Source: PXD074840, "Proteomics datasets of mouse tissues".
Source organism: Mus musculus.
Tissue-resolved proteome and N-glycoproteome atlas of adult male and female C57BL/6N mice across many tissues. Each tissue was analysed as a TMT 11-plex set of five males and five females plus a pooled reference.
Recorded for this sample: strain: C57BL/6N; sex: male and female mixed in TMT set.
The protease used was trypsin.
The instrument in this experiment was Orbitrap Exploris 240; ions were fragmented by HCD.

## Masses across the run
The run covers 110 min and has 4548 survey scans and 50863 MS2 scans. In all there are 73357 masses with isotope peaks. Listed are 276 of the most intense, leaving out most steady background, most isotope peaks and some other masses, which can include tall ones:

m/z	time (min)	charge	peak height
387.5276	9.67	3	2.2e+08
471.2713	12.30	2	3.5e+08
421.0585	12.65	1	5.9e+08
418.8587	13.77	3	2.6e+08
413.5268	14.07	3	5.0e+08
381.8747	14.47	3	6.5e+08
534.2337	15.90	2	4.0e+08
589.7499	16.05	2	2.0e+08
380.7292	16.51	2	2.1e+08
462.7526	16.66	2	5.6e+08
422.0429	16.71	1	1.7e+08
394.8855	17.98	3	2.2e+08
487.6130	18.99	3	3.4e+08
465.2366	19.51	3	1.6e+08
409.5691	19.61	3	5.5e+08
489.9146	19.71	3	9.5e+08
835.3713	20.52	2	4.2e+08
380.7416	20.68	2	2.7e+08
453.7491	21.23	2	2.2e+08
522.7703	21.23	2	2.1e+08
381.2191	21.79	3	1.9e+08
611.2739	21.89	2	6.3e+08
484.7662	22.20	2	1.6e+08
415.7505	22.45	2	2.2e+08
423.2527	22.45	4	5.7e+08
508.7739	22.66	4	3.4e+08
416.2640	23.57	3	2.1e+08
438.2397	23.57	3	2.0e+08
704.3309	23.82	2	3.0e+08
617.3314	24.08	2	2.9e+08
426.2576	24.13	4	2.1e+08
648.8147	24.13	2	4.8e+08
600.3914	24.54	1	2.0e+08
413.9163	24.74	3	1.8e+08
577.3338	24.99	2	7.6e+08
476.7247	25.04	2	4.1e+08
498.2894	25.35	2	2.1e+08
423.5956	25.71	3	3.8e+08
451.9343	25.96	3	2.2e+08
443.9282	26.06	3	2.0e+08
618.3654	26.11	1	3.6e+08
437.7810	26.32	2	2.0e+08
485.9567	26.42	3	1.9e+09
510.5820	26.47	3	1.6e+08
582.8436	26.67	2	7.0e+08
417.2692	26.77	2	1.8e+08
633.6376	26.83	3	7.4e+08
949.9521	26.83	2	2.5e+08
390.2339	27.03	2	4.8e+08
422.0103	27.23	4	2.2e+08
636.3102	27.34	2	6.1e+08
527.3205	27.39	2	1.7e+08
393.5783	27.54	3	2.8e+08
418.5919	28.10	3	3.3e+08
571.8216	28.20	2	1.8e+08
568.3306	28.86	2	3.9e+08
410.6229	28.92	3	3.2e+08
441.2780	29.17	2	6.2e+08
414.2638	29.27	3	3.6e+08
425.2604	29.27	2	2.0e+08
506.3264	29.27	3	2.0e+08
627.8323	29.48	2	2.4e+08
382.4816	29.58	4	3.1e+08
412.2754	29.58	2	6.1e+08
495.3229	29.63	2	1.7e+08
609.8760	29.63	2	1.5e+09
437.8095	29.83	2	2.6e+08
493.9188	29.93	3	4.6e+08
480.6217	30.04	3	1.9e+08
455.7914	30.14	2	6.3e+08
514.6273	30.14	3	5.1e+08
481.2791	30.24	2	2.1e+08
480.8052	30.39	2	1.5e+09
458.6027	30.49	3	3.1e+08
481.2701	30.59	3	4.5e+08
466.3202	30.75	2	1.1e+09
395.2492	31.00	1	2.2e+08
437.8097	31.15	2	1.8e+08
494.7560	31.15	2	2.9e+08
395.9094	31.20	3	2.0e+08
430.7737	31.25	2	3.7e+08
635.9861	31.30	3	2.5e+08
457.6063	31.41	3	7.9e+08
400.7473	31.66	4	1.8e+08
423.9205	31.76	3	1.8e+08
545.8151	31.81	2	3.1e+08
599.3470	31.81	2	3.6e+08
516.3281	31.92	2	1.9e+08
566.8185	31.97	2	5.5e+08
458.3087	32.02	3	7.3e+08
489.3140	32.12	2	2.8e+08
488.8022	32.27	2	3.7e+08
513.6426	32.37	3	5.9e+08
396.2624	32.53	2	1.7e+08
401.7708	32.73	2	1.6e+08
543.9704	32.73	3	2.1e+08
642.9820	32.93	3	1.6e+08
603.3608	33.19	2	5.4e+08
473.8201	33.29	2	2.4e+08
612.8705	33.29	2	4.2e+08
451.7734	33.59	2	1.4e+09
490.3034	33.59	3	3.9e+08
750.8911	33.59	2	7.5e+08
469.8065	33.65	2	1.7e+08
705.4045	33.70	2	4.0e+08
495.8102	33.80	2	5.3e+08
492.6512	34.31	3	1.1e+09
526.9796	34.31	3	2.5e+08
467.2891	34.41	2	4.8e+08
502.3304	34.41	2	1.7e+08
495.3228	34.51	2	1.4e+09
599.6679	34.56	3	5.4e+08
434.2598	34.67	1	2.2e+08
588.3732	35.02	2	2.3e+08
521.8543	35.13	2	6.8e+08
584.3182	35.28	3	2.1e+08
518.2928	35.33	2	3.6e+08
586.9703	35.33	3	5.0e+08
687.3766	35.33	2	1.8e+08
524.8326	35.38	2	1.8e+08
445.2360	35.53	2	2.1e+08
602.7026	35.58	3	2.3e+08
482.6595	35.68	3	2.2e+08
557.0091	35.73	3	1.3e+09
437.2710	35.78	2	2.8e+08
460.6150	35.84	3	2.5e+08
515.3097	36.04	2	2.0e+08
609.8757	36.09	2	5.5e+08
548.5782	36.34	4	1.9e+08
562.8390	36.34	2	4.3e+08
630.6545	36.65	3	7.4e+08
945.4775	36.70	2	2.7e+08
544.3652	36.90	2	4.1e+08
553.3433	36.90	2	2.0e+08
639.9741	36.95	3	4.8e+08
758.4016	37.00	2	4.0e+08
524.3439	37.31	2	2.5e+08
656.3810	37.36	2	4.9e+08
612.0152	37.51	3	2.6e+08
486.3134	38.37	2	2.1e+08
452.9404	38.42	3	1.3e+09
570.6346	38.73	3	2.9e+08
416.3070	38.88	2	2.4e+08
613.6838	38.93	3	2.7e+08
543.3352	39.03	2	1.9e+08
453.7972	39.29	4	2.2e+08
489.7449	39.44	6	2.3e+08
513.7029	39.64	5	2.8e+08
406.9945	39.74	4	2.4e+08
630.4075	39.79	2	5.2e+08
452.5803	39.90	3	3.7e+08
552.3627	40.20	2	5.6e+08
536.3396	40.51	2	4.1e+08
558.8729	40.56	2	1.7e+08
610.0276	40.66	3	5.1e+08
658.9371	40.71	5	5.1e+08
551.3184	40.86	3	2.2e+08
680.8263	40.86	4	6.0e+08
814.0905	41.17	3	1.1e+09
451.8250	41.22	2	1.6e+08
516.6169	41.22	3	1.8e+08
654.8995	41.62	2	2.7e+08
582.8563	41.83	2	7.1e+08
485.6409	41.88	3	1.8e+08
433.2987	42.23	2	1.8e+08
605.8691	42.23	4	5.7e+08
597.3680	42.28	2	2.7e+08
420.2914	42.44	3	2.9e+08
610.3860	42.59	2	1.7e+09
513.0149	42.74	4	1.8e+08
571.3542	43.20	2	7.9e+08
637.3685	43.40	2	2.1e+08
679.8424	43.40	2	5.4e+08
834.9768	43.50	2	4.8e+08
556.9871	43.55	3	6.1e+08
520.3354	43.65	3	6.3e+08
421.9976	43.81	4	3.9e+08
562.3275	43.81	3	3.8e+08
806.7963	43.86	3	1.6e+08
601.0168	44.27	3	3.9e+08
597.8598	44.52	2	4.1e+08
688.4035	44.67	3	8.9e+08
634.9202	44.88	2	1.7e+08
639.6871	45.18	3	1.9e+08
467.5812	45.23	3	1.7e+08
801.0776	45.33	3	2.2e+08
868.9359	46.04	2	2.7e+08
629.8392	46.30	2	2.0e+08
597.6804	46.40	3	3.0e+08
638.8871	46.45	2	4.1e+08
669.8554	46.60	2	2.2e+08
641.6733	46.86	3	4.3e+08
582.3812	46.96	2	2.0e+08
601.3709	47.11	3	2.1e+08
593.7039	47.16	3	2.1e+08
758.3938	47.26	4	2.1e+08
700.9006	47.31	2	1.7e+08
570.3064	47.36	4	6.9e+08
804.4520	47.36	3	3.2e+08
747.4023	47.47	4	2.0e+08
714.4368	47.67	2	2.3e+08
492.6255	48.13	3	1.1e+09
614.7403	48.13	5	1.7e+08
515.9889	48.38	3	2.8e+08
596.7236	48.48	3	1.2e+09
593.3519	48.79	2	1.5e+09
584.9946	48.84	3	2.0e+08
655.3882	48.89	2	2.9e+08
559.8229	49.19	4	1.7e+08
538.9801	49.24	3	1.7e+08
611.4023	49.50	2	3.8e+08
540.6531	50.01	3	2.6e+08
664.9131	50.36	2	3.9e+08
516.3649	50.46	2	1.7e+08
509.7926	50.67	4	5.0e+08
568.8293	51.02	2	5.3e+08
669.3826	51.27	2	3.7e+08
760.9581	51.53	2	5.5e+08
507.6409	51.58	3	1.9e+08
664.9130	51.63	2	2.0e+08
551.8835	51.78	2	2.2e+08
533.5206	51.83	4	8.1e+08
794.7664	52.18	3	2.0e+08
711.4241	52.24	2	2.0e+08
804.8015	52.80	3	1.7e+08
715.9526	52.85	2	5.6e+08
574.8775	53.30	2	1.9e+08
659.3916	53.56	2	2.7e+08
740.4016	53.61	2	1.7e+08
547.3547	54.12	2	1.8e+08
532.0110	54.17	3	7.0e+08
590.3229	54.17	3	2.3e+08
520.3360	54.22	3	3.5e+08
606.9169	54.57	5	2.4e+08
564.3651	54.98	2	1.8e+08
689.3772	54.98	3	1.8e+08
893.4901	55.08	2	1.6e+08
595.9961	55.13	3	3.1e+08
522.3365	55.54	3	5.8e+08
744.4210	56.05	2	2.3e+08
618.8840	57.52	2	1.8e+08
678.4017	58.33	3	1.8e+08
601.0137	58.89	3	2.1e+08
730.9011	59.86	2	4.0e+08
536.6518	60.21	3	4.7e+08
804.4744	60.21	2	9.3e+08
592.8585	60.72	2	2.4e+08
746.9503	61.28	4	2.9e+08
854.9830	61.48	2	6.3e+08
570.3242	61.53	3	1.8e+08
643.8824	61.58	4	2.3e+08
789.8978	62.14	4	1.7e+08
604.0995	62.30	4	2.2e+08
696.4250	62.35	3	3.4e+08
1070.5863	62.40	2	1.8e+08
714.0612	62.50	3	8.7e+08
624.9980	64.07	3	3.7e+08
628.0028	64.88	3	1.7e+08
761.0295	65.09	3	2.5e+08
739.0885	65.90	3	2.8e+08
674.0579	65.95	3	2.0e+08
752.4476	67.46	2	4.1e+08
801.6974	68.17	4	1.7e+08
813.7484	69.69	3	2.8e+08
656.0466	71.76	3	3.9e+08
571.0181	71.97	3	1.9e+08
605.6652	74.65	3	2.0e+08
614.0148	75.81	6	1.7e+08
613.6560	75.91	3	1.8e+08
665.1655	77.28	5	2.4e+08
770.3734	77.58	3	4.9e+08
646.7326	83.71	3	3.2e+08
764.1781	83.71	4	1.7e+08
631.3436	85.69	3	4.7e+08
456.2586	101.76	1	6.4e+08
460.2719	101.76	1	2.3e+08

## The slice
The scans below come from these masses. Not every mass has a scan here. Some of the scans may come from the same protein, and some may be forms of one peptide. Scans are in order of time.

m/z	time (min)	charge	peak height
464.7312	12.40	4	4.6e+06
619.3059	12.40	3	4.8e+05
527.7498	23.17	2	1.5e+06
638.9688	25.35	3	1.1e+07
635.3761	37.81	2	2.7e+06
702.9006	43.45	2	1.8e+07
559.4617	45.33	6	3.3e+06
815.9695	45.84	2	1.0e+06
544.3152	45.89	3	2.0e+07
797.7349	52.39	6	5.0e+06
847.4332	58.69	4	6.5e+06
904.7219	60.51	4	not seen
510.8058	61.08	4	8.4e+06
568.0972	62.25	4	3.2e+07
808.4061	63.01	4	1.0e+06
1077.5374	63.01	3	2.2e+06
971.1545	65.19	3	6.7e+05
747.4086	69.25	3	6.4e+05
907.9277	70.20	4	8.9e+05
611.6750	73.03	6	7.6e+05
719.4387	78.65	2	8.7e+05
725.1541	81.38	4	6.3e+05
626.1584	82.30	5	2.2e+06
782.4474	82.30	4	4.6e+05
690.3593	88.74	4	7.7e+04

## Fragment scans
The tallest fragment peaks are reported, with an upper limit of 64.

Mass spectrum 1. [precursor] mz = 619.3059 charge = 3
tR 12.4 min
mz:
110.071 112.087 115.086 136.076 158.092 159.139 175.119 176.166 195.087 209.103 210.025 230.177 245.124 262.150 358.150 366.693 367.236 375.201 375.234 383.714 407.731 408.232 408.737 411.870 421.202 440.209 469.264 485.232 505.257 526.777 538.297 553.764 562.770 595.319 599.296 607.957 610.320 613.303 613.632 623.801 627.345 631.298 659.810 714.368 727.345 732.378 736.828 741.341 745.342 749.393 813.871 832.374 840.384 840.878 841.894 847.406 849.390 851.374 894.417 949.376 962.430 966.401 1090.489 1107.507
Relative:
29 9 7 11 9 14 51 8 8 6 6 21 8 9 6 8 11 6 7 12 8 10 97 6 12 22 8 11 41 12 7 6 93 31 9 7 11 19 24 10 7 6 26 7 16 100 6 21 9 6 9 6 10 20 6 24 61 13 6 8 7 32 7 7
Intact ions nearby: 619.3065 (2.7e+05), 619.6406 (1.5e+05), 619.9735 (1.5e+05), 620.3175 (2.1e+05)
Annotation: immonium H at 110.071, immonium R-17 at 112.087, immonium Y at 136.076, y1-17 at 158.092, y1 at 175.119, HG internal at 195.087, y2-17 at 245.124, y2 at 262.150, HGY internal at 358.150, y6^2+ at 366.693, b4-17^2+ at 375.201, y3 at 375.234, b4^2+ at 383.714, b6^2+ at 505.257, y4 at 538.297, b7-18^2+ at 553.764, b7^2+ at 562.770, y5 at 595.319, b3 at 610.320, precursor-18^3+ at 613.303, precursor-17^3+ at 613.632, y10^2+ at 623.801, b8^2+ at 631.298, b9^2+ at 659.810, y6-18 at 714.368, y6 at 732.378, y12-17^2+ at 736.828, b10^2+ at 741.341, y12^2+ at 745.342, b4-17 at 749.393, y7 at 847.406, y8 at 962.430, y9 at 1090.489, b7-17 at 1107.507
Proposed sequence: (tmt)-HNERQDDHGYISR
Est. probability: 99%
Protein: Alpha-crystallin A chain (Cryaa, P24622)

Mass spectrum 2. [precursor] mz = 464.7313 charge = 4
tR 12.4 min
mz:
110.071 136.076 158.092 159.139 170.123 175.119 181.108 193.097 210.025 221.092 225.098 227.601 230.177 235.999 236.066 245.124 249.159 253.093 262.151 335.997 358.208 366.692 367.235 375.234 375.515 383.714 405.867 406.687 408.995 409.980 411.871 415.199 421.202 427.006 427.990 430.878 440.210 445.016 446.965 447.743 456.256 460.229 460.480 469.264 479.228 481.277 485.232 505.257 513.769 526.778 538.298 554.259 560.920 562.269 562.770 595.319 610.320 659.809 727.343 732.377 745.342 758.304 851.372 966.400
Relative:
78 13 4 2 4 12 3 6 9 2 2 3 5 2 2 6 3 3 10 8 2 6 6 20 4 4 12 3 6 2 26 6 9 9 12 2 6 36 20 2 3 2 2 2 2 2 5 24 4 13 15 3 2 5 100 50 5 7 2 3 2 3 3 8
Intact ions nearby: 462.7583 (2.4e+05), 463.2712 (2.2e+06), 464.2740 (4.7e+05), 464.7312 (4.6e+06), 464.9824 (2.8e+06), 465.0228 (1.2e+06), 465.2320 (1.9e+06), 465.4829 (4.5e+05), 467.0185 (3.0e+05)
Same neutral mass as scan 1, in a different charge state and at about the same time. Recurring here: scan 1's y1, y2, y3, y4, y5, y6, y6^2+ and y12^2+.
Annotation: immonium H at 110.071, immonium Y at 136.076, y1-17 at 158.092, y1 at 175.119, GY-28 internal at 193.097, GY internal at 221.092, DH-28 internal at 225.098, y2-17 at 245.124, DH internal at 253.093, y2 at 262.151, y3-17 at 358.208, y6^2+ at 366.692, b1 at 367.235, y3 at 375.234, b7^3+ at 375.515, b4^2+ at 383.714, y7-18^2+ at 415.199, b8^3+ at 421.202, b9^3+ at 440.210, b5^2+ at 447.743, precursor-18^4+ at 460.229, precursor-17^4+ at 460.480, b2 at 481.277, b6^2+ at 505.257, y4 at 538.298, b7-17^2+ at 554.259, b7^2+ at 562.770, y5 at 595.319, b3 at 610.320, b9^2+ at 659.809, y6 at 732.377, y12^2+ at 745.342
Proposed sequence: (tmt)-HNERQDDHGYISR
Est. probability: 99%
Protein: Alpha-crystallin A chain (Cryaa, P24622)

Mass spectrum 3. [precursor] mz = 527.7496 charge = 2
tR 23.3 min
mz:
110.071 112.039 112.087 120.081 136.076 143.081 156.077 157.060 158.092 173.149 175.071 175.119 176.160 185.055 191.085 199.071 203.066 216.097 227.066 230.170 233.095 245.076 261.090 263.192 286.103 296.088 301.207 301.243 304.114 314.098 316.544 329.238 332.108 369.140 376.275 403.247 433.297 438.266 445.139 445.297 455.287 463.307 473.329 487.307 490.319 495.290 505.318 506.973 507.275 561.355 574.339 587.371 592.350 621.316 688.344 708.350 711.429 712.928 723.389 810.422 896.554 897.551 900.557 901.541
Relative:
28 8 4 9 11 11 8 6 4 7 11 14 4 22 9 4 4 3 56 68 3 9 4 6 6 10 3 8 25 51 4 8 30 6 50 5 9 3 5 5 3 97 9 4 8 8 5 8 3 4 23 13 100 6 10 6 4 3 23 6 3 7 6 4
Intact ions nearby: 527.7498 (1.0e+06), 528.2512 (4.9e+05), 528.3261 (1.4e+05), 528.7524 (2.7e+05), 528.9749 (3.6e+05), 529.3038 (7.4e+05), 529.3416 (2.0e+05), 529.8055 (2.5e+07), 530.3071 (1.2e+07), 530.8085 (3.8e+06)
Annotation: DS-28 internal at 175.071, DS-18 internal at 185.055, DS internal at 203.066, b2-18 at 227.066, cleaved tag at 230.170, ME-28 internal at 233.095, b2 at 245.076, ME internal at 261.090, a3 at 304.114, b3-18 at 314.098, b3 at 332.108, y1 at 376.275, b4-18 at 445.139, y2-18 at 445.297, y2 at 463.307, y3-18 at 574.339, y3 at 592.350, y4 at 723.389, y5 at 810.422
Proposed sequence: (ac)-SDSMESK(tmt)
Est. probability: 85%
Protein: CD209 antigen-like protein D (Cd209d, Q91ZW8)

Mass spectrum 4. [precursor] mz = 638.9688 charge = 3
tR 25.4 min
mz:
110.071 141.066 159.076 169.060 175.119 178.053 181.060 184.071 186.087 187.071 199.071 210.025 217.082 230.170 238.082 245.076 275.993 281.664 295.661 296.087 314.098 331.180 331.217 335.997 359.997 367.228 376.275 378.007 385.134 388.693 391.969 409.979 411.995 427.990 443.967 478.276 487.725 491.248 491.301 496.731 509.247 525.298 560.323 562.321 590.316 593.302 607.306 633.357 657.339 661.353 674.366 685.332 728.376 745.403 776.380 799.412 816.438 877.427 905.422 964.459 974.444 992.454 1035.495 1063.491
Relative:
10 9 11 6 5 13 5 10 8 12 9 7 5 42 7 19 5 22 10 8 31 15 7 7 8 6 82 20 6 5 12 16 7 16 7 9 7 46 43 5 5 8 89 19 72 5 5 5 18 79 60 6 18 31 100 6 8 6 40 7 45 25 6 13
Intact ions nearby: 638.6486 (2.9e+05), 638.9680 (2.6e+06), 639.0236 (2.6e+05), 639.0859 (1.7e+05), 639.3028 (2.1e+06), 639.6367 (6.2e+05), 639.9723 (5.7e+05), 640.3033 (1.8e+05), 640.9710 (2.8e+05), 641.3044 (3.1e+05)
Annotation: none
Proposed sequence: none found

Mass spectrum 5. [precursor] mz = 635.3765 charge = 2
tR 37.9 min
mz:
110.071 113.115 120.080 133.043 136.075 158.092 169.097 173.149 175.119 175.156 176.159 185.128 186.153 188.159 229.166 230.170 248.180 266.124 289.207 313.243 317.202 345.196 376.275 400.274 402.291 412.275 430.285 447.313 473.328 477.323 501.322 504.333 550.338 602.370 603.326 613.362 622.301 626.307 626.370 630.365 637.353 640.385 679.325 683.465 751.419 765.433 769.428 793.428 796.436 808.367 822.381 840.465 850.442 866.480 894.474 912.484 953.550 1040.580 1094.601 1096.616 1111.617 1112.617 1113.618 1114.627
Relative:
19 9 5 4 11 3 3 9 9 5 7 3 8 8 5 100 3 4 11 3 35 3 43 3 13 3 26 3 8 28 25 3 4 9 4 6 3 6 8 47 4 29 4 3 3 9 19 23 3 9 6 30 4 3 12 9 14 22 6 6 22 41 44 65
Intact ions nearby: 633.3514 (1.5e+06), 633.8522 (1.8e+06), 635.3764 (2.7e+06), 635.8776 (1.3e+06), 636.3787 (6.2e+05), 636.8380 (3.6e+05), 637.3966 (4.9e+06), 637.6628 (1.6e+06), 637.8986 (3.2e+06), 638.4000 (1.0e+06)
Annotation: immonium Y at 136.075, LA internal at 185.128, cleaved tag at 230.170, a1 at 289.207, b1 at 317.202, y1 at 376.275, a2 at 402.291, b2-18 at 412.275, b2 at 430.285, a3 at 473.328, y2 at 477.323, b3 at 501.322, a4 at 602.370, precursor-18^2+ at 626.370, b4 at 630.365, y3 at 640.385, y4-18 at 751.419, a5 at 765.433, y4 at 769.428, b5 at 793.428, y5 at 840.465, a6 at 866.480, b6 at 894.474, y6 at 953.550
Proposed sequence: (tmt)-SLAEYTK(tmt)
Est. probability: 99%
Protein: CD209 antigen-like protein D (Cd209d, Q91ZW8)

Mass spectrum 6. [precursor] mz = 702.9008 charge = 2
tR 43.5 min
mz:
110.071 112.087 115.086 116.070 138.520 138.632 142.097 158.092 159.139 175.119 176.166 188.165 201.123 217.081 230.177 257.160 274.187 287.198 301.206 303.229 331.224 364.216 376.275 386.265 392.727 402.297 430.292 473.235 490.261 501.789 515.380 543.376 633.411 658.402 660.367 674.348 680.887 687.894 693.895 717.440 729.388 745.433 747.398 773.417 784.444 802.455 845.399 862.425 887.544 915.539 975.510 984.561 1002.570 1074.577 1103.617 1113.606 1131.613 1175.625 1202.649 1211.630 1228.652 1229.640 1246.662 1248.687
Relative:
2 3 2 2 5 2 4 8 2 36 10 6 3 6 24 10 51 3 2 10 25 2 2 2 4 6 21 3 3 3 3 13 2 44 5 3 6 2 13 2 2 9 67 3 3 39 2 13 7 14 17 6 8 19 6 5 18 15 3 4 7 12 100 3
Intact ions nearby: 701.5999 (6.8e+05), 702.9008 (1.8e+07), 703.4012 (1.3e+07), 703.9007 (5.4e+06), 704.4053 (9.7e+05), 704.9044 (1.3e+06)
Annotation: immonium R-17 at 112.087, y1-17 at 158.092, y1 at 175.119, IS internal at 201.123, SE internal at 217.081, y2-17 at 257.160, y2 at 274.187, a1 at 303.229, b1 at 331.224, a2 at 402.297, b2 at 430.292, y4-17 at 473.235, y4 at 490.261, a3 at 515.380, b3 at 543.376, b4 at 658.402, y6 at 660.367, precursor-18^2+ at 693.895, a5 at 717.440, y7-18 at 729.388, b5 at 745.433, y7 at 747.398, b6-18 at 784.444, b6 at 802.455, y8-17 at 845.399, y8 at 862.425, a7 at 887.544, b7 at 915.539, y9 at 975.510, b8-18 at 984.561, b8 at 1002.570, y10 at 1074.577, a9 at 1103.617, b9-18 at 1113.606, b9 at 1131.613
Proposed sequence: (tmt)-TVLDSGISEVR
Est. probability: 99%
Protein: a variant or close relative of Alpha-crystallin A chain (Cryaa, P24622)

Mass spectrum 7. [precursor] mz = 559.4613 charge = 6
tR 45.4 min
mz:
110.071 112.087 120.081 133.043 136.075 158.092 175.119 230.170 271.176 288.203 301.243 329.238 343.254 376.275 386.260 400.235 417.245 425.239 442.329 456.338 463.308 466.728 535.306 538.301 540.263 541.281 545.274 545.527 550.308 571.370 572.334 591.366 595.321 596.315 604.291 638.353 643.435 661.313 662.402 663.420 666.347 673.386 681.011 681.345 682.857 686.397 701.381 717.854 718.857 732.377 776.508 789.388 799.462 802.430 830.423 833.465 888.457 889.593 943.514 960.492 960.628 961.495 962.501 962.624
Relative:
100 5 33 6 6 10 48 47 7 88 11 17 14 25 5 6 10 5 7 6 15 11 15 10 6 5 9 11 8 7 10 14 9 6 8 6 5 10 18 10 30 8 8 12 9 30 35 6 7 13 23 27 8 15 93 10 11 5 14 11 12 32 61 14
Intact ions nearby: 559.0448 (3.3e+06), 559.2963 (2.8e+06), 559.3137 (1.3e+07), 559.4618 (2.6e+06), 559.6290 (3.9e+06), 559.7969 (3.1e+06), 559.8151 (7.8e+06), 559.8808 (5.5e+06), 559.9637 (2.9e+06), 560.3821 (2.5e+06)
Relative to scan 2, this peptide measures about 1495.83 Da heavier. Recurring here: that scan's y1, y4, y5 and y6.
Annotation: immonium H at 110.071, immonium R-17 at 112.087, immonium F at 120.081, immonium Y at 136.075, y1-17 at 158.092, y1 at 175.119, cleaved tag at 230.170, a1 at 301.243, b1 at 329.238, b2 at 442.329, y4 at 538.301, b3 at 571.370, y5 at 595.321, y15^3+ at 681.011, y15^3+ M+1 at 681.345, b4 at 686.397, y6 at 732.377, b5 at 833.465
Proposed sequence: (tmt)-VLEDFVEIHGK(tmt)HNERQDDHGYISR
Est. probability: 90%
Protein: Alpha-crystallin A chain (Cryaa, P24622)
Apparently also in the isolation window: (tmt)-VGWEELR/2 at m/z 559.31, with y2 at 288.203, b2 at 386.260, y3 at 417.245, b4 at 701.381, y6 at 789.388, b5 at 830.423, b6 at 943.514

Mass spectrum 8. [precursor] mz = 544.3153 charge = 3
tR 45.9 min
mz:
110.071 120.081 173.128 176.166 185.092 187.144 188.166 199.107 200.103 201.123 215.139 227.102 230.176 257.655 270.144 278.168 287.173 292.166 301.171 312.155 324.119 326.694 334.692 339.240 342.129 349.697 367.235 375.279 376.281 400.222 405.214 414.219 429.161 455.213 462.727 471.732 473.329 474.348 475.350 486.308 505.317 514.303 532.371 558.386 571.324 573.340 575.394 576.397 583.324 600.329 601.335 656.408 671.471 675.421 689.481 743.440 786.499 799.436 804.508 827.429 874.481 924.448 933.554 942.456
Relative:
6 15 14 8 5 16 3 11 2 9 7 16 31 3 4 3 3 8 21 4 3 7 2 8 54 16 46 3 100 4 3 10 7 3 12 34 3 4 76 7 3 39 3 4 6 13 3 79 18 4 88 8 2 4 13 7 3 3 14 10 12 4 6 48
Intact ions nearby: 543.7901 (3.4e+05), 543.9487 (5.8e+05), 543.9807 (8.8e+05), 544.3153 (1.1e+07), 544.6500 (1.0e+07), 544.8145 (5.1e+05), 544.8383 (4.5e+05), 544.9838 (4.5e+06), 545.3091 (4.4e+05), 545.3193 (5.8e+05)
Annotation: immonium H at 110.071, immonium F at 120.081, TV-28 internal at 173.128, SP internal at 185.092, PE-28 internal at 199.107, TV internal at 201.123, PE internal at 227.102, b2^2+ at 257.655, b3-18^2+ at 292.166, b3^2+ at 301.171, a1 at 339.240, b4^2+ at 349.697, b1 at 367.235, y1 at 376.281, b5-18^2+ at 405.214, b5^2+ at 414.219, b6-18^2+ at 462.727, b6^2+ at 471.732, y2 at 475.350, a2 at 486.308, b2 at 514.303, y3-18 at 558.386, a3 at 573.340, y3 at 576.397, b3-18 at 583.324, b3 at 601.335, y4-18 at 671.471, y4 at 689.481, y5-18 at 786.499, a5 at 799.436, y5 at 804.508, b5 at 827.429, b6-18 at 924.448, y6 at 933.554, b6 at 942.456
Proposed sequence: (tmt)-HFSPEDLTVK(tmt)
Est. probability: 90%
Protein: Alpha-crystallin A chain (Cryaa, P24622)

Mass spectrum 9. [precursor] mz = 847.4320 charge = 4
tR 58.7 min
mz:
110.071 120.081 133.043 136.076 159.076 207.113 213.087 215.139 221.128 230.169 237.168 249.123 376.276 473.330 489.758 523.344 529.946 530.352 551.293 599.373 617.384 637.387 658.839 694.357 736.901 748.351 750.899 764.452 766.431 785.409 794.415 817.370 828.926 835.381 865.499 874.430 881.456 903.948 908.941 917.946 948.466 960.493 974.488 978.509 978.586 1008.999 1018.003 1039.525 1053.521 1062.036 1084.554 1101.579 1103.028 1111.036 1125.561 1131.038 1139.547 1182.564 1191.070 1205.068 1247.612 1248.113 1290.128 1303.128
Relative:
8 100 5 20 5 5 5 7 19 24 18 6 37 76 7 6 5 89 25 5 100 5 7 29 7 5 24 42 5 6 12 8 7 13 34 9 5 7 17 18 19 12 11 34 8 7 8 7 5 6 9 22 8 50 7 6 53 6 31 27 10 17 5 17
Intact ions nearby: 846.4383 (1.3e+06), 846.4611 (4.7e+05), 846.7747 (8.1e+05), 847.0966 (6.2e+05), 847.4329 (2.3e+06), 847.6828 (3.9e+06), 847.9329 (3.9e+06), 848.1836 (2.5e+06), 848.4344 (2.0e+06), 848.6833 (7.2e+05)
Annotation: immonium F at 120.081, immonium C(cam) at 133.043, immonium Y at 136.076, SA internal at 159.076, LT internal at 215.139, TF-28 internal at 221.128, cleaved tag at 230.169, y2^2+ at 237.168, TF internal at 249.123, y1 at 376.276, y2 at 473.330, b14^3+ at 529.946, y3 at 530.352, b9^2+ at 551.293, y4-18 at 599.373, y4 at 617.384, b11^2+ at 658.839, b12^2+ at 694.357, b13^2+ at 750.899, y5 at 764.452, b14-18^2+ at 785.409, b14^2+ at 794.415, y6 at 865.499, b15^2+ at 874.430, b16-18^2+ at 908.941, b16^2+ at 917.946, b17^2+ at 974.488, y7 at 978.586, b18-18^2+ at 1008.999, b18^2+ at 1018.003, b19^2+ at 1053.521, b9-17 at 1084.554, b9 at 1101.579, b20^2+ at 1111.036, b21-17^2+ at 1131.038, b21^2+ at 1139.547, b22^2+ at 1205.068, b24-18^2+ at 1303.128
Proposed sequence: RYRLPSNVDQSALSC(cam)SLSADGMLTFSGPK(tmt)
Est. probability: 99%
Protein: Alpha-crystallin A chain (Cryaa, P24622)

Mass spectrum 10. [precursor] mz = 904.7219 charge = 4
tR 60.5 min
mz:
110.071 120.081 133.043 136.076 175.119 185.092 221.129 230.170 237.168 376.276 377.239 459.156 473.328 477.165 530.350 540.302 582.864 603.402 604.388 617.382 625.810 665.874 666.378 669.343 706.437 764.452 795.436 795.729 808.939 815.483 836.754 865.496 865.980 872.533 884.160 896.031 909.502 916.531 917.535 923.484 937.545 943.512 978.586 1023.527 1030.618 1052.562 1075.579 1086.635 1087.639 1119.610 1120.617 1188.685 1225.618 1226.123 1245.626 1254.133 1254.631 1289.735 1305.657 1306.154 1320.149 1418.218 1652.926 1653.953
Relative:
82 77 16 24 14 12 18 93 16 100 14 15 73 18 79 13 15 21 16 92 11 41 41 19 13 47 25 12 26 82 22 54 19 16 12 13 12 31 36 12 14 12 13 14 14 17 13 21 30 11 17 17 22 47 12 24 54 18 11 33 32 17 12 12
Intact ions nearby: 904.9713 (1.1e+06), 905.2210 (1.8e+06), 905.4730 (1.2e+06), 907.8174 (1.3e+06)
Compared with scan 9, this peptide measures about 229.16 Da heavier. The peaks in common include scan 9's y1, y2, y2^2+, y3, y4, y5, y6 and y7. Shifted by that mass, divided by the ion's charge: that scan's b9^2+ to 665.874, b12^2+ to 808.939, b20^2+ to 1225.618, b21^2+ to 1254.133.
Annotation: immonium F at 120.081, immonium C(cam) at 133.043, immonium Y at 136.076, cleaved tag at 230.170, y2^2+ at 237.168, y1 at 376.276, y2 at 473.328, y3 at 530.350, y4 at 617.382, b9^2+ at 665.874, b9^2+ M+1 at 666.378, y5 at 764.452, b12^2+ at 808.939, y6 at 865.496, y7 at 978.586, b16-18^2+ at 1023.527, b20^2+ at 1225.618, b20^2+ M+1 at 1226.123, b21-17^2+ at 1245.626, b21^2+ at 1254.133, b21^2+ M+1 at 1254.631
Proposed sequence: (tmt)-RYRLPSNVDQSALSC(cam)SLSADGMLTFSGPK(tmt)
Est. probability: 90%
Protein: Alpha-crystallin A chain (Cryaa, P24622)

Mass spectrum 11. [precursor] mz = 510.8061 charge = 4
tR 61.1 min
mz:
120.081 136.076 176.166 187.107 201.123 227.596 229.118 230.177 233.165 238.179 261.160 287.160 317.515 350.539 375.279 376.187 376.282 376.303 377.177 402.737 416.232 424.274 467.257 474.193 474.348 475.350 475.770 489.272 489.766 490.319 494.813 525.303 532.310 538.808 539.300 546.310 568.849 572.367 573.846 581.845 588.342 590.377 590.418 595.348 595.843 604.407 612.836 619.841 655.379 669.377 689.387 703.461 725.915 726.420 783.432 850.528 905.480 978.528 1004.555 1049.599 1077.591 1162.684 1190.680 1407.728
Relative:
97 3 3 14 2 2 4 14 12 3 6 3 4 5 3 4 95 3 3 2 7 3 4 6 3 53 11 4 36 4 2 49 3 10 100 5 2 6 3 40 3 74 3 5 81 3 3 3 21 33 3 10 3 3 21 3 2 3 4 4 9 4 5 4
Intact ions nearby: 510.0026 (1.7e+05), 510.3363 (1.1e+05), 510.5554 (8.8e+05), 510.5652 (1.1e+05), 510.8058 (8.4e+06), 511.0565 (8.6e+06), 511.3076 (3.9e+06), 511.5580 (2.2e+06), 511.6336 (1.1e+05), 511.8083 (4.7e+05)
Annotation: immonium F at 120.081, LD-28 internal at 201.123, LD internal at 229.118, IF-28 internal at 233.165, y2^2+ at 238.179, IF internal at 261.160, FLD internal at 376.187, y1 at 376.282, b5^2+ at 416.232, b4 at 474.193, y2 at 475.350, IFLD internal at 489.272, b6^2+ at 489.766, b7^2+ at 539.300, y3-18 at 572.367, y3 at 590.377, b8^2+ at 595.843, K(tmt)FV internal at 604.407, b9^2+ at 669.377, y4 at 703.461, b10^2+ at 725.915, b10^2+ M+1 at 726.420, b11^2+ at 783.432, y5 at 850.528, b6 at 978.528, a7 at 1049.599, b7 at 1077.591, a8 at 1162.684, b8 at 1190.680
Proposed sequence: SDRDK(tmt)FVIFLDVK(tmt)
Est. probability: 90%
Protein: Alpha-crystallin A chain (Cryaa, P24622)

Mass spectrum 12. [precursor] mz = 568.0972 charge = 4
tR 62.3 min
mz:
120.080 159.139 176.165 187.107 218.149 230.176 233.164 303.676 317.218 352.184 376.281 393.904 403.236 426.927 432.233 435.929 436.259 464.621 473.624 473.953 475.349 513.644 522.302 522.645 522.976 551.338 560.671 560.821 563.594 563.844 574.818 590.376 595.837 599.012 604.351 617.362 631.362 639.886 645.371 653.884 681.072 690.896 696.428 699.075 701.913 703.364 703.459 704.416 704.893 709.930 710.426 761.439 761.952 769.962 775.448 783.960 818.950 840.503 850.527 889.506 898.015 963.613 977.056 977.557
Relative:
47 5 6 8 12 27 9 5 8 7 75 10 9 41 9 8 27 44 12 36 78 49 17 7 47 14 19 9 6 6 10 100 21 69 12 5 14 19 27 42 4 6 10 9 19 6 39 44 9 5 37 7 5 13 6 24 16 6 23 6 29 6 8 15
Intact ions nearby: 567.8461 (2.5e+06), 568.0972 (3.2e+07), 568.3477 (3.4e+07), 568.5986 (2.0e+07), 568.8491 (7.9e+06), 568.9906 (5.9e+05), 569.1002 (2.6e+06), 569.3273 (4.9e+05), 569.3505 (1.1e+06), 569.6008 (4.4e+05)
Compared with scan 11, this peptide measures about 229.16 Da heavier. The peaks in common include that scan's y1, y2, y3, y4 and y5. Shifted by that mass, divided by the ion's charge: that scan's b4 to 703.364, b6^2+ to 604.351, b7^2+ to 653.884, b8^2+ to 710.426, b9^2+ to 783.960.
Annotation: immonium F at 120.080, b4^2+ at 352.184, y1 at 376.281, b6^3+ at 403.236, b2 at 432.233, b7^3+ at 436.259, b8^3+ at 473.953, y2 at 475.349, b5-17^2+ at 522.302, b9^3+ at 522.976, b10^3+ at 560.671, precursor-18^4+ at 563.594, precursor-17^4+ at 563.844, y3 at 590.376, b6-17^2+ at 595.837, b11^3+ at 599.012, b6^2+ at 604.351, b7-17^2+ at 645.371, b7^2+ at 653.884, b8-17^2+ at 701.913, b4 at 703.364, y4 at 703.459, b8^2+ at 710.426, b9-17^2+ at 775.448, b9^2+ at 783.960, b10^2+ at 840.503, y5 at 850.527, b11-17^2+ at 889.506, b11^2+ at 898.015, y6 at 963.613
Proposed sequence: (tmt)-SDRDK(tmt)FVIFLDVK(tmt)
Est. probability: 90%
Protein: Alpha-crystallin A chain (Cryaa, P24622)

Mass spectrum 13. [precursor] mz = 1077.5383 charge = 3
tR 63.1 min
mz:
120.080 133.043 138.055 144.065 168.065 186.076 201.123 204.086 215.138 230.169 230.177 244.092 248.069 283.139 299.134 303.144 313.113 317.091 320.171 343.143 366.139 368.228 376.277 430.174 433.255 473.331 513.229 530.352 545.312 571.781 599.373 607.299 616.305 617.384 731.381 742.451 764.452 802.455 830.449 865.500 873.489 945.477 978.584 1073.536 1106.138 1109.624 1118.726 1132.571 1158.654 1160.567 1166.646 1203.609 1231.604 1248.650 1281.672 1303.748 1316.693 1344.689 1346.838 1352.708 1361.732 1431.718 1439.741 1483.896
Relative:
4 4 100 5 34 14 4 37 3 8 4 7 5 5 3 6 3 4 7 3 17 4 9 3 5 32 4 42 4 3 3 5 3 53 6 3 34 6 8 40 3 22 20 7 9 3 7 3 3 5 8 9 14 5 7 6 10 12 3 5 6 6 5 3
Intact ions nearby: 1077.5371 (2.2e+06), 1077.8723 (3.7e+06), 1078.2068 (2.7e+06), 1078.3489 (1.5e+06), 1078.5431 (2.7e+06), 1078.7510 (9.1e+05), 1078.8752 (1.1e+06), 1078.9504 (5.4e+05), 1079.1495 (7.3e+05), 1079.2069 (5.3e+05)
Against scan 9, the neutral mass is about 156.11 Da lighter. Recurring here: that scan's y1, y2, y3, y4, y5, y6 and y7. Shifted by that mass, divided by the ion's charge: that scan's b9 to 945.477 (b8 here), b12^2+ to 616.305 (b11^2+ here).
Annotation: immonium F at 120.080, immonium C(cam) at 133.043, LS internal at 201.123, LT internal at 215.138, cleaved tag at 230.169, DQ internal at 244.092, SC(cam) internal at 248.069, PSN internal at 299.134, b2-17 at 303.144, b2 at 320.171, y1 at 376.277, b3 at 433.255, y2 at 473.331, PSNVD internal at 513.229, y3 at 530.352, b10-18^2+ at 571.781, y4-18 at 599.373, b11-18^2+ at 607.299, b11^2+ at 616.305, y4 at 617.384, b6 at 731.381, y5 at 764.452, a7 at 802.455, b7 at 830.449, y6 at 865.500, b8 at 945.477, y7 at 978.584, b9 at 1073.536, y8 at 1109.624, a10 at 1132.571, b10 at 1160.567, y9 at 1166.646, a11 at 1203.609, b11 at 1231.604, y10 at 1281.672, a12 at 1316.693, b12 at 1344.689, y11 at 1352.708, b13 at 1431.718, y12 at 1439.741
Proposed sequence: YRLPSNVDQSALSC(cam)SLSADGMLTFSGPK(tmt)
Est. probability: 99%
Protein: Alpha-crystallin A chain (Cryaa, P24622)

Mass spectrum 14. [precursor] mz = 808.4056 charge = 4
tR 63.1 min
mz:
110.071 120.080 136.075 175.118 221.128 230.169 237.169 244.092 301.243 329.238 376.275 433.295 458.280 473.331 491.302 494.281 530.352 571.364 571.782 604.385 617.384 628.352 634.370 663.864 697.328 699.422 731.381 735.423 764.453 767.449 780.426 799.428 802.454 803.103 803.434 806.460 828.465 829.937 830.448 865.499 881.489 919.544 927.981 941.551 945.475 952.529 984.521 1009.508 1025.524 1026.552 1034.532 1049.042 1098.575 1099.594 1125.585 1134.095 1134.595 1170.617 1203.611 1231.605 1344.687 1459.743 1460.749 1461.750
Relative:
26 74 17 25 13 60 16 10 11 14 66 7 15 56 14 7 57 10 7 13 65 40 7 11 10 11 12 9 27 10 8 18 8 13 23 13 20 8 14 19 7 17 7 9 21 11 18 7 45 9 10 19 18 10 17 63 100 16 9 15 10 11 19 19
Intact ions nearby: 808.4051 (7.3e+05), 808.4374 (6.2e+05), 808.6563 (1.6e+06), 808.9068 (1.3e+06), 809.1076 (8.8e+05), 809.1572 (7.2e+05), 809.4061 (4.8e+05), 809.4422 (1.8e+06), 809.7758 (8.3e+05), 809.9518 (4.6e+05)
Same neutral mass as scan 13, in a different charge state and at about the same time. Shared peaks include scan 13's b11, b12, y1, y2, y3, y4, y5 and y6.
Annotation: immonium F at 120.080, immonium Y at 136.075, cleaved tag at 230.169, y2^2+ at 237.169, ADG internal at 244.092, y1 at 376.275, y2 at 473.331, y3 at 530.352, b10-18^2+ at 571.782, y4 at 617.384, b6 at 731.381, y5 at 764.453, a7 at 802.454, b7 at 830.448, y6 at 865.499, b8 at 945.475, a11 at 1203.611, b11 at 1231.605, b12 at 1344.687
Proposed sequence: YRLPSNVDQSALSC(cam)SLSADGMLTFSGPK(tmt)
Est. probability: 90%
Protein: Alpha-crystallin A chain (Cryaa, P24622)

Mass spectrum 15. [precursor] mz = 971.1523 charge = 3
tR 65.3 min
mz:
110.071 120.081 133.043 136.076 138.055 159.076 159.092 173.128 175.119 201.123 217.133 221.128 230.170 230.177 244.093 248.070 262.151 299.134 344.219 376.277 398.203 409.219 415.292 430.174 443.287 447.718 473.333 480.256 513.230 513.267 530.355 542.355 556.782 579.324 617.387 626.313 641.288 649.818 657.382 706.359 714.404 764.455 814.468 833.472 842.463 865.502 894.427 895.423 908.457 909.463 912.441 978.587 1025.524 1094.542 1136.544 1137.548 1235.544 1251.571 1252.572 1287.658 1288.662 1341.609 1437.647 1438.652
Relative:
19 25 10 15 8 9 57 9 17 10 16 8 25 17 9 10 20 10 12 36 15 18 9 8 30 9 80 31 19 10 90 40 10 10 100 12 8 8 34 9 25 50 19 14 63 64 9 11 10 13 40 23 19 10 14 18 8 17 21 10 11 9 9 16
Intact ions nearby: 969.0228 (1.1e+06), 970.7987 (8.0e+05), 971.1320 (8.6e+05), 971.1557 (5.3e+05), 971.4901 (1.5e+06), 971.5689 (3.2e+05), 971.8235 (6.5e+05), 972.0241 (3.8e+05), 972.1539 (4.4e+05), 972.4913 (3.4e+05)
Relative to scan 13, this peptide measures about 319.16 Da lighter. Shared peaks include scan 13's y1, y2, y3, y4, y5, y6 and y7. Moved by the same mass: scan 13's b8 to 626.313 (b6 here), b11 to 912.441 (b9 here), b12 to 1025.524 (b10 here).
Annotation: immonium F at 120.081, immonium C(cam) at 133.043, SA internal at 159.076, LS-28 internal at 173.128, LS internal at 201.123, cleaved tag at 230.170, DQ internal at 244.093, SC(cam) internal at 248.070, PSN internal at 299.134, y1 at 376.277, PSNV internal at 398.203, y2 at 473.333, PSNVD internal at 513.230, y3 at 530.355, y4 at 617.387, b6 at 626.313, PSNVDQ internal at 641.288, y5 at 764.455, y6 at 865.502, b9-18 at 894.427, b9-17 at 895.423, b9 at 912.441, y7 at 978.587, b10 at 1025.524, b11-18 at 1094.542, b13-18 at 1341.609
Proposed sequence: LPSNVDQSALSC(cam)SLSADGMLTFSGPK(tmt)
Est. probability: 90%
Protein: Alpha-crystallin A chain (Cryaa, P24622)

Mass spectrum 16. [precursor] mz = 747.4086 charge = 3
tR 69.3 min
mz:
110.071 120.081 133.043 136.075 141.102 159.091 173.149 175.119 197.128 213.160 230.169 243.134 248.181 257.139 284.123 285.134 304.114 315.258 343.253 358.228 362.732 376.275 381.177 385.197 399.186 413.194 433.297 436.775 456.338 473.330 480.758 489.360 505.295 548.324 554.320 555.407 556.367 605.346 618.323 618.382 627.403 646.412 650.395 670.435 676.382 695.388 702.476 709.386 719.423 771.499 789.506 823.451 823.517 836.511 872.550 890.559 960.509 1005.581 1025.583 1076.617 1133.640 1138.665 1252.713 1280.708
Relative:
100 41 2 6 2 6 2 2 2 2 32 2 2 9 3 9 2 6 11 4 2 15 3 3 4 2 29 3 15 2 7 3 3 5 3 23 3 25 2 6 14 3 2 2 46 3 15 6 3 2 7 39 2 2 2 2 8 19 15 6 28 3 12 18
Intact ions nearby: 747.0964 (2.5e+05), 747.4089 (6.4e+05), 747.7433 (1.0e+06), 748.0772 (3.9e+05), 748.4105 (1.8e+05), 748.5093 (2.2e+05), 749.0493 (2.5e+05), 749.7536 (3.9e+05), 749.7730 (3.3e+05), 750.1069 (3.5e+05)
Annotation: immonium H at 110.071, immonium F at 120.081, LV internal at 213.160, cleaved tag at 230.169, FH-28 internal at 257.139, FH internal at 285.134, STD internal at 304.114, a1 at 315.258, b1 at 343.253, y1 at 376.275, AGFH internal at 413.194, y2 at 433.297, b2 at 456.338, y7^2+ at 480.758, y3 at 548.324, b3 at 555.407, y4 at 605.346, y10^2+ at 618.323, y5 at 676.382, b4 at 702.476, b11^2+ at 709.386, b5-18 at 771.499, b5 at 789.506, y6 at 823.451, b6-18 at 872.550, b6 at 890.559, y7 at 960.509, b7 at 1005.581, b8 at 1076.617, b9 at 1133.640, a10 at 1252.713, b10 at 1280.708
Proposed sequence: (tmt)-LLVFSTDAGFHFAGDGK(tmt)
Est. probability: 99%
Protein: Integrin beta-1 (Itgb1, P09055)

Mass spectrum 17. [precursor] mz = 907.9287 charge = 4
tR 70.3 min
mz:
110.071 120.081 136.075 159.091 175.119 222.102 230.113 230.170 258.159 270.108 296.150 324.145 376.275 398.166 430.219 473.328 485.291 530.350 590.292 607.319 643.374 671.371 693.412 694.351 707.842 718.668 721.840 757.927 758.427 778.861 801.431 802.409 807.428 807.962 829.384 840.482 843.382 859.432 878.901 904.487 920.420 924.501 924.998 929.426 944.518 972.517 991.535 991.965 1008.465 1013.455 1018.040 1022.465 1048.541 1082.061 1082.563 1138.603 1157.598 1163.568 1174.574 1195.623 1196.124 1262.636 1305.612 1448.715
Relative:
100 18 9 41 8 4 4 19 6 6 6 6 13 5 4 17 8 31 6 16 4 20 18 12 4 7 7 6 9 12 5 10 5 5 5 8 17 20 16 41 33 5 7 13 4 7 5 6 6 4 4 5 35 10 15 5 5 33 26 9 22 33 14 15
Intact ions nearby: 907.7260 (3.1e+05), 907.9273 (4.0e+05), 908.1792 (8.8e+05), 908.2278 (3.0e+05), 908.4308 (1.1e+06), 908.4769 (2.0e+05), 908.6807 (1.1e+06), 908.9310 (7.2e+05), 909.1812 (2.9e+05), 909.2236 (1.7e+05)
Annotation: immonium H at 110.071, immonium F at 120.081, immonium W at 159.091, y1 at 175.119, cleaved tag at 230.170, WH-28 internal at 296.150, WH internal at 324.145, b3 at 485.291, y5-17 at 590.292, y5 at 607.319, a4 at 643.374, b4 at 671.371, y6 at 694.351, b11^2+ at 721.840, b12^2+ at 778.861, b5 at 802.409, y7 at 807.428, b13^2+ at 843.382, b6 at 859.432, b14^2+ at 878.901, y8 at 904.487, b15-18^2+ at 920.420, b15^2+ at 929.426, a7 at 944.518, b7 at 972.517, b16-18^2+ at 1013.455, b16^2+ at 1022.465, y10 at 1048.541, y11 at 1163.568, b9 at 1174.574, y12 at 1262.636, b10 at 1305.612, y13 at 1448.715
Proposed sequence: (tmt)-GPTWMGLSDMHNEATWHWVDGSPLSPSFTR
Est. probability: 99%
Protein: CD209 antigen-like protein D (Cd209d, Q91ZW8)

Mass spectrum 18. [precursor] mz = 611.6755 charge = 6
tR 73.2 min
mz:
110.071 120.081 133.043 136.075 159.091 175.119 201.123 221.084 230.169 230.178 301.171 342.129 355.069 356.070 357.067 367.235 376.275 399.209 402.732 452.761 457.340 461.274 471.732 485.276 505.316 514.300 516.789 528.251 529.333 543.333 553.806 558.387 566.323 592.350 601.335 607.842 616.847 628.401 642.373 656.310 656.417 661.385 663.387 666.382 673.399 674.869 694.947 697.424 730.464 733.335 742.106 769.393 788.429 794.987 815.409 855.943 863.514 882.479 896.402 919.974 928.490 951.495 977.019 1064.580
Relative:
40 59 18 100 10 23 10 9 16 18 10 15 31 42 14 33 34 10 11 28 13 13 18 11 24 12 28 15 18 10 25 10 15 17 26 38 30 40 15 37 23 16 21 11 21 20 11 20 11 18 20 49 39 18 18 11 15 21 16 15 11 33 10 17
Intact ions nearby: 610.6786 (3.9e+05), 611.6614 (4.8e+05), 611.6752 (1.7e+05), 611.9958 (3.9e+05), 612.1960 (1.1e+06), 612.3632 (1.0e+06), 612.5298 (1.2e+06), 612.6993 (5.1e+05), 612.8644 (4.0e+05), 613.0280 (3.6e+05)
Annotation: immonium H at 110.071, immonium F at 120.081, y1 at 175.119, cleaved tag at 230.169, b3^2+ at 301.171, PED internal at 342.129, b1 at 367.235, b6^2+ at 471.732, y6^2+ at 485.276, b2 at 514.300, y7^2+ at 553.806, TVK(tmt) internal at 558.387, b3 at 601.335, y9^2+ at 674.869, y13^2+ at 919.974
Proposed sequence: (tmt)-HFSPEDLTVK(tmt)VLEDFVEIHGK(tmt)HNER selected as M+2
Est. probability: 65%
Protein: Alpha-crystallin A chain (Cryaa, P24622), if the peptide is right

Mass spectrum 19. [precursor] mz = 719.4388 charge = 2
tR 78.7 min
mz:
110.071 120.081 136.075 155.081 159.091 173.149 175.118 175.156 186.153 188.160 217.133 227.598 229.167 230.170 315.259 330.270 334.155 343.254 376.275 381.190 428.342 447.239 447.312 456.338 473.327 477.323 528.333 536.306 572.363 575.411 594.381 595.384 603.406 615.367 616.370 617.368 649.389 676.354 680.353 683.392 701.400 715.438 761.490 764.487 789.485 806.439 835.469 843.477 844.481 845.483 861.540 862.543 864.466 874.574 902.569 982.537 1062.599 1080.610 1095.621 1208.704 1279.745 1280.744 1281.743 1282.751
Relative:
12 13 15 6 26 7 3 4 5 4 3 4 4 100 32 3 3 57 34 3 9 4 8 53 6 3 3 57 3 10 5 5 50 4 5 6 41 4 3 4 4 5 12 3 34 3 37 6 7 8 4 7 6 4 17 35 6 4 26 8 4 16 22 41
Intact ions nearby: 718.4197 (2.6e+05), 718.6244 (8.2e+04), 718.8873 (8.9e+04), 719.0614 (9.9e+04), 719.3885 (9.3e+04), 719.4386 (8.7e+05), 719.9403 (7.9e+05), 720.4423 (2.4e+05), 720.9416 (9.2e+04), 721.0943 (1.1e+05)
Annotation: immonium F at 120.081, immonium W at 159.091, cleaved tag at 230.170, a1 at 315.259, FW internal at 334.155, b1 at 343.254, y1 at 376.275, a2 at 428.342, LFW internal at 447.239, b2 at 456.338, y2 at 536.306, a3 at 575.411, b3 at 603.406, y3 at 649.389, a4 at 761.490, b4 at 789.485, y4 at 835.469, a5 at 874.574, b5 at 902.569, y5 at 982.537, b6 at 1062.599, y6 at 1095.621
Proposed sequence: (tmt)-LLFWIC(cam)K(tmt)
Est. probability: 99%
Protein: CD209 antigen-like protein D (Cd209d, Q91ZW8)

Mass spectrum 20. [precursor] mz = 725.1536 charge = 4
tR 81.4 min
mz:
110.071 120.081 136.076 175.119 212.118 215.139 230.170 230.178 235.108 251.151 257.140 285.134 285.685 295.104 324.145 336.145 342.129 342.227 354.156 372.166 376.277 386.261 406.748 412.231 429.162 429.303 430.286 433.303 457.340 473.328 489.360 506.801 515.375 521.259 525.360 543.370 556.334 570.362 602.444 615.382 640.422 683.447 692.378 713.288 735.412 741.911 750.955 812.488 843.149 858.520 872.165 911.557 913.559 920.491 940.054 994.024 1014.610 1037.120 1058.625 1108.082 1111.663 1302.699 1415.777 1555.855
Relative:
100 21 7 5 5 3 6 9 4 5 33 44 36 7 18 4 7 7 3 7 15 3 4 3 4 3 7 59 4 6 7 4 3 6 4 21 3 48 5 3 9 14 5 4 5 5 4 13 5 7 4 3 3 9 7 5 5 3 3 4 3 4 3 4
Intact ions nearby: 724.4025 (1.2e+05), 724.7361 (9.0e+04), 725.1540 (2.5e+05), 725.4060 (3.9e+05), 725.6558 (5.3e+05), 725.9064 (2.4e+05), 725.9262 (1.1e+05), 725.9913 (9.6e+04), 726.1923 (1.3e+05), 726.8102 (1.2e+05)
Annotation: immonium H at 110.071, immonium F at 120.081, LT internal at 215.139, cleaved tag at 230.170, FS internal at 235.108, IH internal at 251.151, a2 at 257.140, b2 at 285.134, y3^2+ at 285.685, PED internal at 342.129, y4^2+ at 342.227, b3-18 at 354.156, b3 at 372.166, y1 at 376.277, y5^2+ at 406.748, SPED internal at 429.162, y2 at 433.303, y3 at 570.362, y4 at 683.447, b10^2+ at 692.378, b6 at 713.288, b11^2+ at 741.911, y5 at 812.488, y6 at 911.557, b14^2+ at 920.491, b15^2+ at 994.024, y7 at 1058.625, b17^2+ at 1108.082, y9 at 1302.699, y10 at 1415.777
Proposed sequence: HFSPEDLTVK(tmt)VLEDFVEIHGK(tmt)
Est. probability: 99%
Protein: Alpha-crystallin A chain (Cryaa, P24622)

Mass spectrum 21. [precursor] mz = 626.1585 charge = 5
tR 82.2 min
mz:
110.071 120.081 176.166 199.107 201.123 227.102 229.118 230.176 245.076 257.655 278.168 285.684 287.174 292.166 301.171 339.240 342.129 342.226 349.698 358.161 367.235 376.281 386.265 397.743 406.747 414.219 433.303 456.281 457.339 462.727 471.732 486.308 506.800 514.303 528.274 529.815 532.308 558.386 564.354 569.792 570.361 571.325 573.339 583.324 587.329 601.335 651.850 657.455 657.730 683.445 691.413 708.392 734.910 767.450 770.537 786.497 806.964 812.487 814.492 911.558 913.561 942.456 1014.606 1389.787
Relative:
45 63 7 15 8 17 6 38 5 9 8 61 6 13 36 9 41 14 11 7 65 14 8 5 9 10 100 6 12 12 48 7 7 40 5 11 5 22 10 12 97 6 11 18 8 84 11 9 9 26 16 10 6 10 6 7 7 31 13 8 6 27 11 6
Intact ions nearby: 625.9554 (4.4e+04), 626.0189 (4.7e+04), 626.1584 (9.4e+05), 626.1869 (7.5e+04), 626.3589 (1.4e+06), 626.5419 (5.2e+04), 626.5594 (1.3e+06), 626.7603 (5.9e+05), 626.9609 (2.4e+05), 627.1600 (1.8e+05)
Against scan 20, this peptide measures about 229.17 Da heavier. The peaks in common include that scan's y2, y3, y3^2+, y4, y4^2+, y5, y5^2+ and y6. Moved by the same mass, divided by the ion's charge: scan 20's b2 to 514.303, b3 to 601.335, b6 to 942.456, b10^2+ to 806.964.
Annotation: immonium H at 110.071, immonium F at 120.081, PE-28 internal at 199.107, TV internal at 201.123, PE internal at 227.102, DL internal at 229.118, ED internal at 245.076, b2^2+ at 257.655, y3^2+ at 285.684, b3-18^2+ at 292.166, b3^2+ at 301.171, a1 at 339.240, PED internal at 342.129, y4^2+ at 342.226, b4^2+ at 349.698, EDL internal at 358.161, b1 at 367.235, y1 at 376.281, y5-18^2+ at 397.743, y5^2+ at 406.747, b5^2+ at 414.219, y2 at 433.303, y6^2+ at 456.281, VK(tmt) internal at 457.339, b6-18^2+ at 462.727, b6^2+ at 471.732, a2 at 486.308, b2 at 514.303, b7^2+ at 528.274, y7^2+ at 529.815, TVK(tmt) internal at 558.386, b8-18^2+ at 569.792, y3 at 570.361, b11^3+ at 571.325, a3 at 573.339, b3-18 at 583.324, y8^2+ at 587.329, b3 at 601.335, y9^2+ at 651.850, TVK(tmt)V internal at 657.455, y13^3+ at 657.730, y4 at 683.445, y14^3+ at 691.413, y10^2+ at 708.392, y16^3+ at 767.450, b10^2+ at 806.964, y5 at 812.487, y6 at 911.558, b6 at 942.456
Proposed sequence: (tmt)-HFSPEDLTVK(tmt)VLEDFVEIHGK(tmt)
Est. probability: 90%
Protein: Alpha-crystallin A chain (Cryaa, P24622)

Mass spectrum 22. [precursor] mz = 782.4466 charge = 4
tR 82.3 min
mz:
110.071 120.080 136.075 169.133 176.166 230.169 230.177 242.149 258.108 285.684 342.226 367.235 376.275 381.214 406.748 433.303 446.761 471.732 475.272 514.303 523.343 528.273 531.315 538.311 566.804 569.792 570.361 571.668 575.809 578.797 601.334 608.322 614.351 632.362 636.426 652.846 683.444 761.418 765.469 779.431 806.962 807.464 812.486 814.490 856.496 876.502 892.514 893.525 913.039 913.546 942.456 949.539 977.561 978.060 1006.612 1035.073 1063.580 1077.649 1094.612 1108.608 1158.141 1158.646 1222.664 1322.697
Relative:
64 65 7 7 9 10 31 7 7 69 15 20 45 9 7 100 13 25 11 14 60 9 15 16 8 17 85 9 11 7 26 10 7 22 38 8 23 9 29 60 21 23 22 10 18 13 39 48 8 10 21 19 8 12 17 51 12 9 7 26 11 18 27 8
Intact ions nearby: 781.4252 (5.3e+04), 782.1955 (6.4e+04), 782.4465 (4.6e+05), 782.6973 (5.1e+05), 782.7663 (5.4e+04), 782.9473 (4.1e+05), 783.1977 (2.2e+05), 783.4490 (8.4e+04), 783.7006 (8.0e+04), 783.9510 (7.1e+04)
Same neutral mass as scan 21, in a different charge state and at about the same time. The peaks in common include scan 21's y1, y2, y3, y3^2+, y4, y4^2+, y5 and y5^2+.
Annotation: immonium H at 110.071, immonium F at 120.080, cleaved tag at 230.169, y3^2+ at 285.684, y4^2+ at 342.226, b1 at 367.235, y1 at 376.275, y5^2+ at 406.748, y2 at 433.303, b6^2+ at 471.732, b2 at 514.303, b7^2+ at 528.273, b10^3+ at 538.311, b8-18^2+ at 569.792, y3 at 570.361, b8^2+ at 578.797, b3 at 601.334, y18^4+ at 632.362, y4 at 683.444, b10^2+ at 806.962, b10^2+ M+1 at 807.464, y5 at 812.486, b11^2+ at 856.496, b12^2+ at 913.039, b12^2+ M+1 at 913.546, b6 at 942.456, b13^2+ at 977.561, b13^2+ M+1 at 978.060, b14^2+ at 1035.073, b15^2+ at 1108.608, b16^2+ at 1158.141, b16^2+ M+1 at 1158.646, b17^2+ at 1222.664
Proposed sequence: (tmt)-HFSPEDLTVK(tmt)VLEDFVEIHGK(tmt)
Est. probability: 90%
Protein: Alpha-crystallin A chain (Cryaa, P24622)

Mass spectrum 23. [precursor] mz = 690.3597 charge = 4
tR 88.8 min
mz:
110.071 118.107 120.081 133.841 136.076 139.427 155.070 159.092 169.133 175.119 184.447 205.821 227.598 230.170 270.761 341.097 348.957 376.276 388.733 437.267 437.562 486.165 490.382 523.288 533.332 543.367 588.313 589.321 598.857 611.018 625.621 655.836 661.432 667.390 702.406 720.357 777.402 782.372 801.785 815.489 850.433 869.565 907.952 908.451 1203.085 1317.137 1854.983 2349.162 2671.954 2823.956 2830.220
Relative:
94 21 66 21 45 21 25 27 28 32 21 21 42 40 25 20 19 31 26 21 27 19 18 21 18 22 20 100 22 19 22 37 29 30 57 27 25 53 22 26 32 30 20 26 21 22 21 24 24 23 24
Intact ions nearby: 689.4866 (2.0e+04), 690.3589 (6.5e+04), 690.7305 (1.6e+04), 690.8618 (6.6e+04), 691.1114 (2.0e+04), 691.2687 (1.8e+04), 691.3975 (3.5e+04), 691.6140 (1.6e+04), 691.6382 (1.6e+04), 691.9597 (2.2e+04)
Annotation: immonium H at 110.071, immonium F at 120.081, immonium Y at 136.076, y1 at 175.119, cleaved tag at 230.170, y8^3+ at 437.562, b3 at 589.321, y8^2+ at 655.836, b4 at 702.406, y9^2+ at 720.357, b5 at 815.489, y11^2+ at 850.433, y12^2+ at 907.952, y12^2+ M+1 at 908.451
Proposed sequence: (tmt)-MLDLLEDFLEHEGYK(tmt)YER
Est. probability: 90%
Protein: Chromodomain-helicase-DNA-binding protein 4 (Chd4, Q6PDQ2)

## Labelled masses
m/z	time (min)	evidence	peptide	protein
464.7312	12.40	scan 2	(tmt)-HNERQDDHGYISR	Cryaa
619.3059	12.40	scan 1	(tmt)-HNERQDDHGYISR	Cryaa
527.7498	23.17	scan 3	(ac)-SDSMESK(tmt)	Cd209d
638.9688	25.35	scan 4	no label	-
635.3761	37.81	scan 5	(tmt)-SLAEYTK(tmt)	Cd209d
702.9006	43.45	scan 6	(tmt)-TVLDSGISEVR	a variant or close relative of Cryaa
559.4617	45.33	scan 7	(tmt)-VLEDFVEIHGK(tmt)HNERQDDHGYISR	Cryaa
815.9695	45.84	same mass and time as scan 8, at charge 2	(tmt)-HFSPEDLTVK(tmt)	Cryaa
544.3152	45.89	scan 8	(tmt)-HFSPEDLTVK(tmt)	Cryaa
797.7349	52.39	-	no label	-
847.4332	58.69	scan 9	RYRLPSNVDQSALSC(cam)SLSADGMLTFSGPK(tmt)	Cryaa
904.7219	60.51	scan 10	(tmt)-RYRLPSNVDQSALSC(cam)SLSADGMLTFSGPK(tmt)	Cryaa
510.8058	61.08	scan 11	SDRDK(tmt)FVIFLDVK(tmt)	Cryaa
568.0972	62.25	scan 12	(tmt)-SDRDK(tmt)FVIFLDVK(tmt)	Cryaa
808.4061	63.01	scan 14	YRLPSNVDQSALSC(cam)SLSADGMLTFSGPK(tmt)	Cryaa
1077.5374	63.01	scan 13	YRLPSNVDQSALSC(cam)SLSADGMLTFSGPK(tmt)	Cryaa
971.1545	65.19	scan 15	LPSNVDQSALSC(cam)SLSADGMLTFSGPK(tmt)	Cryaa
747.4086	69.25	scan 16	(tmt)-LLVFSTDAGFHFAGDGK(tmt)	Itgb1
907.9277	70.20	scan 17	(tmt)-GPTWMGLSDMHNEATWHWVDGSPLSPSFTR	Cd209d
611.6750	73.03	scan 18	(tmt)-HFSPEDLTVK(tmt)VLEDFVEIHGK(tmt)HNER selected as M+2 (uncertain)	Cryaa, if the peptide is right
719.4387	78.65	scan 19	(tmt)-LLFWIC(cam)K(tmt)	Cd209d
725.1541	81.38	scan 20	HFSPEDLTVK(tmt)VLEDFVEIHGK(tmt)	Cryaa
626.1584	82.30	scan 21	(tmt)-HFSPEDLTVK(tmt)VLEDFVEIHGK(tmt)	Cryaa
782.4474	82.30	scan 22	(tmt)-HFSPEDLTVK(tmt)VLEDFVEIHGK(tmt)	Cryaa
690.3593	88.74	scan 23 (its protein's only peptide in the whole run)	(tmt)-MLDLLEDFLEHEGYK(tmt)YER	Chd4 (rests on one peptide)

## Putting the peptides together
- Scans 1, 2, 6, 7, 8, 9, 10, 11, 12, 13, 14, 15, 20, 21 and 22: 9 peptides of Alpha-crystallin A chain (Cryaa, P24622) or of its close relatives. Scan 18 may belong here too.
- Scans 3, 5, 17 and 19: 4 peptides of CD209 antigen-like protein D (Cd209d, Q91ZW8). These scans cover residues 2-8, 42-48, 161-190 and 221-227 of its 237 residues.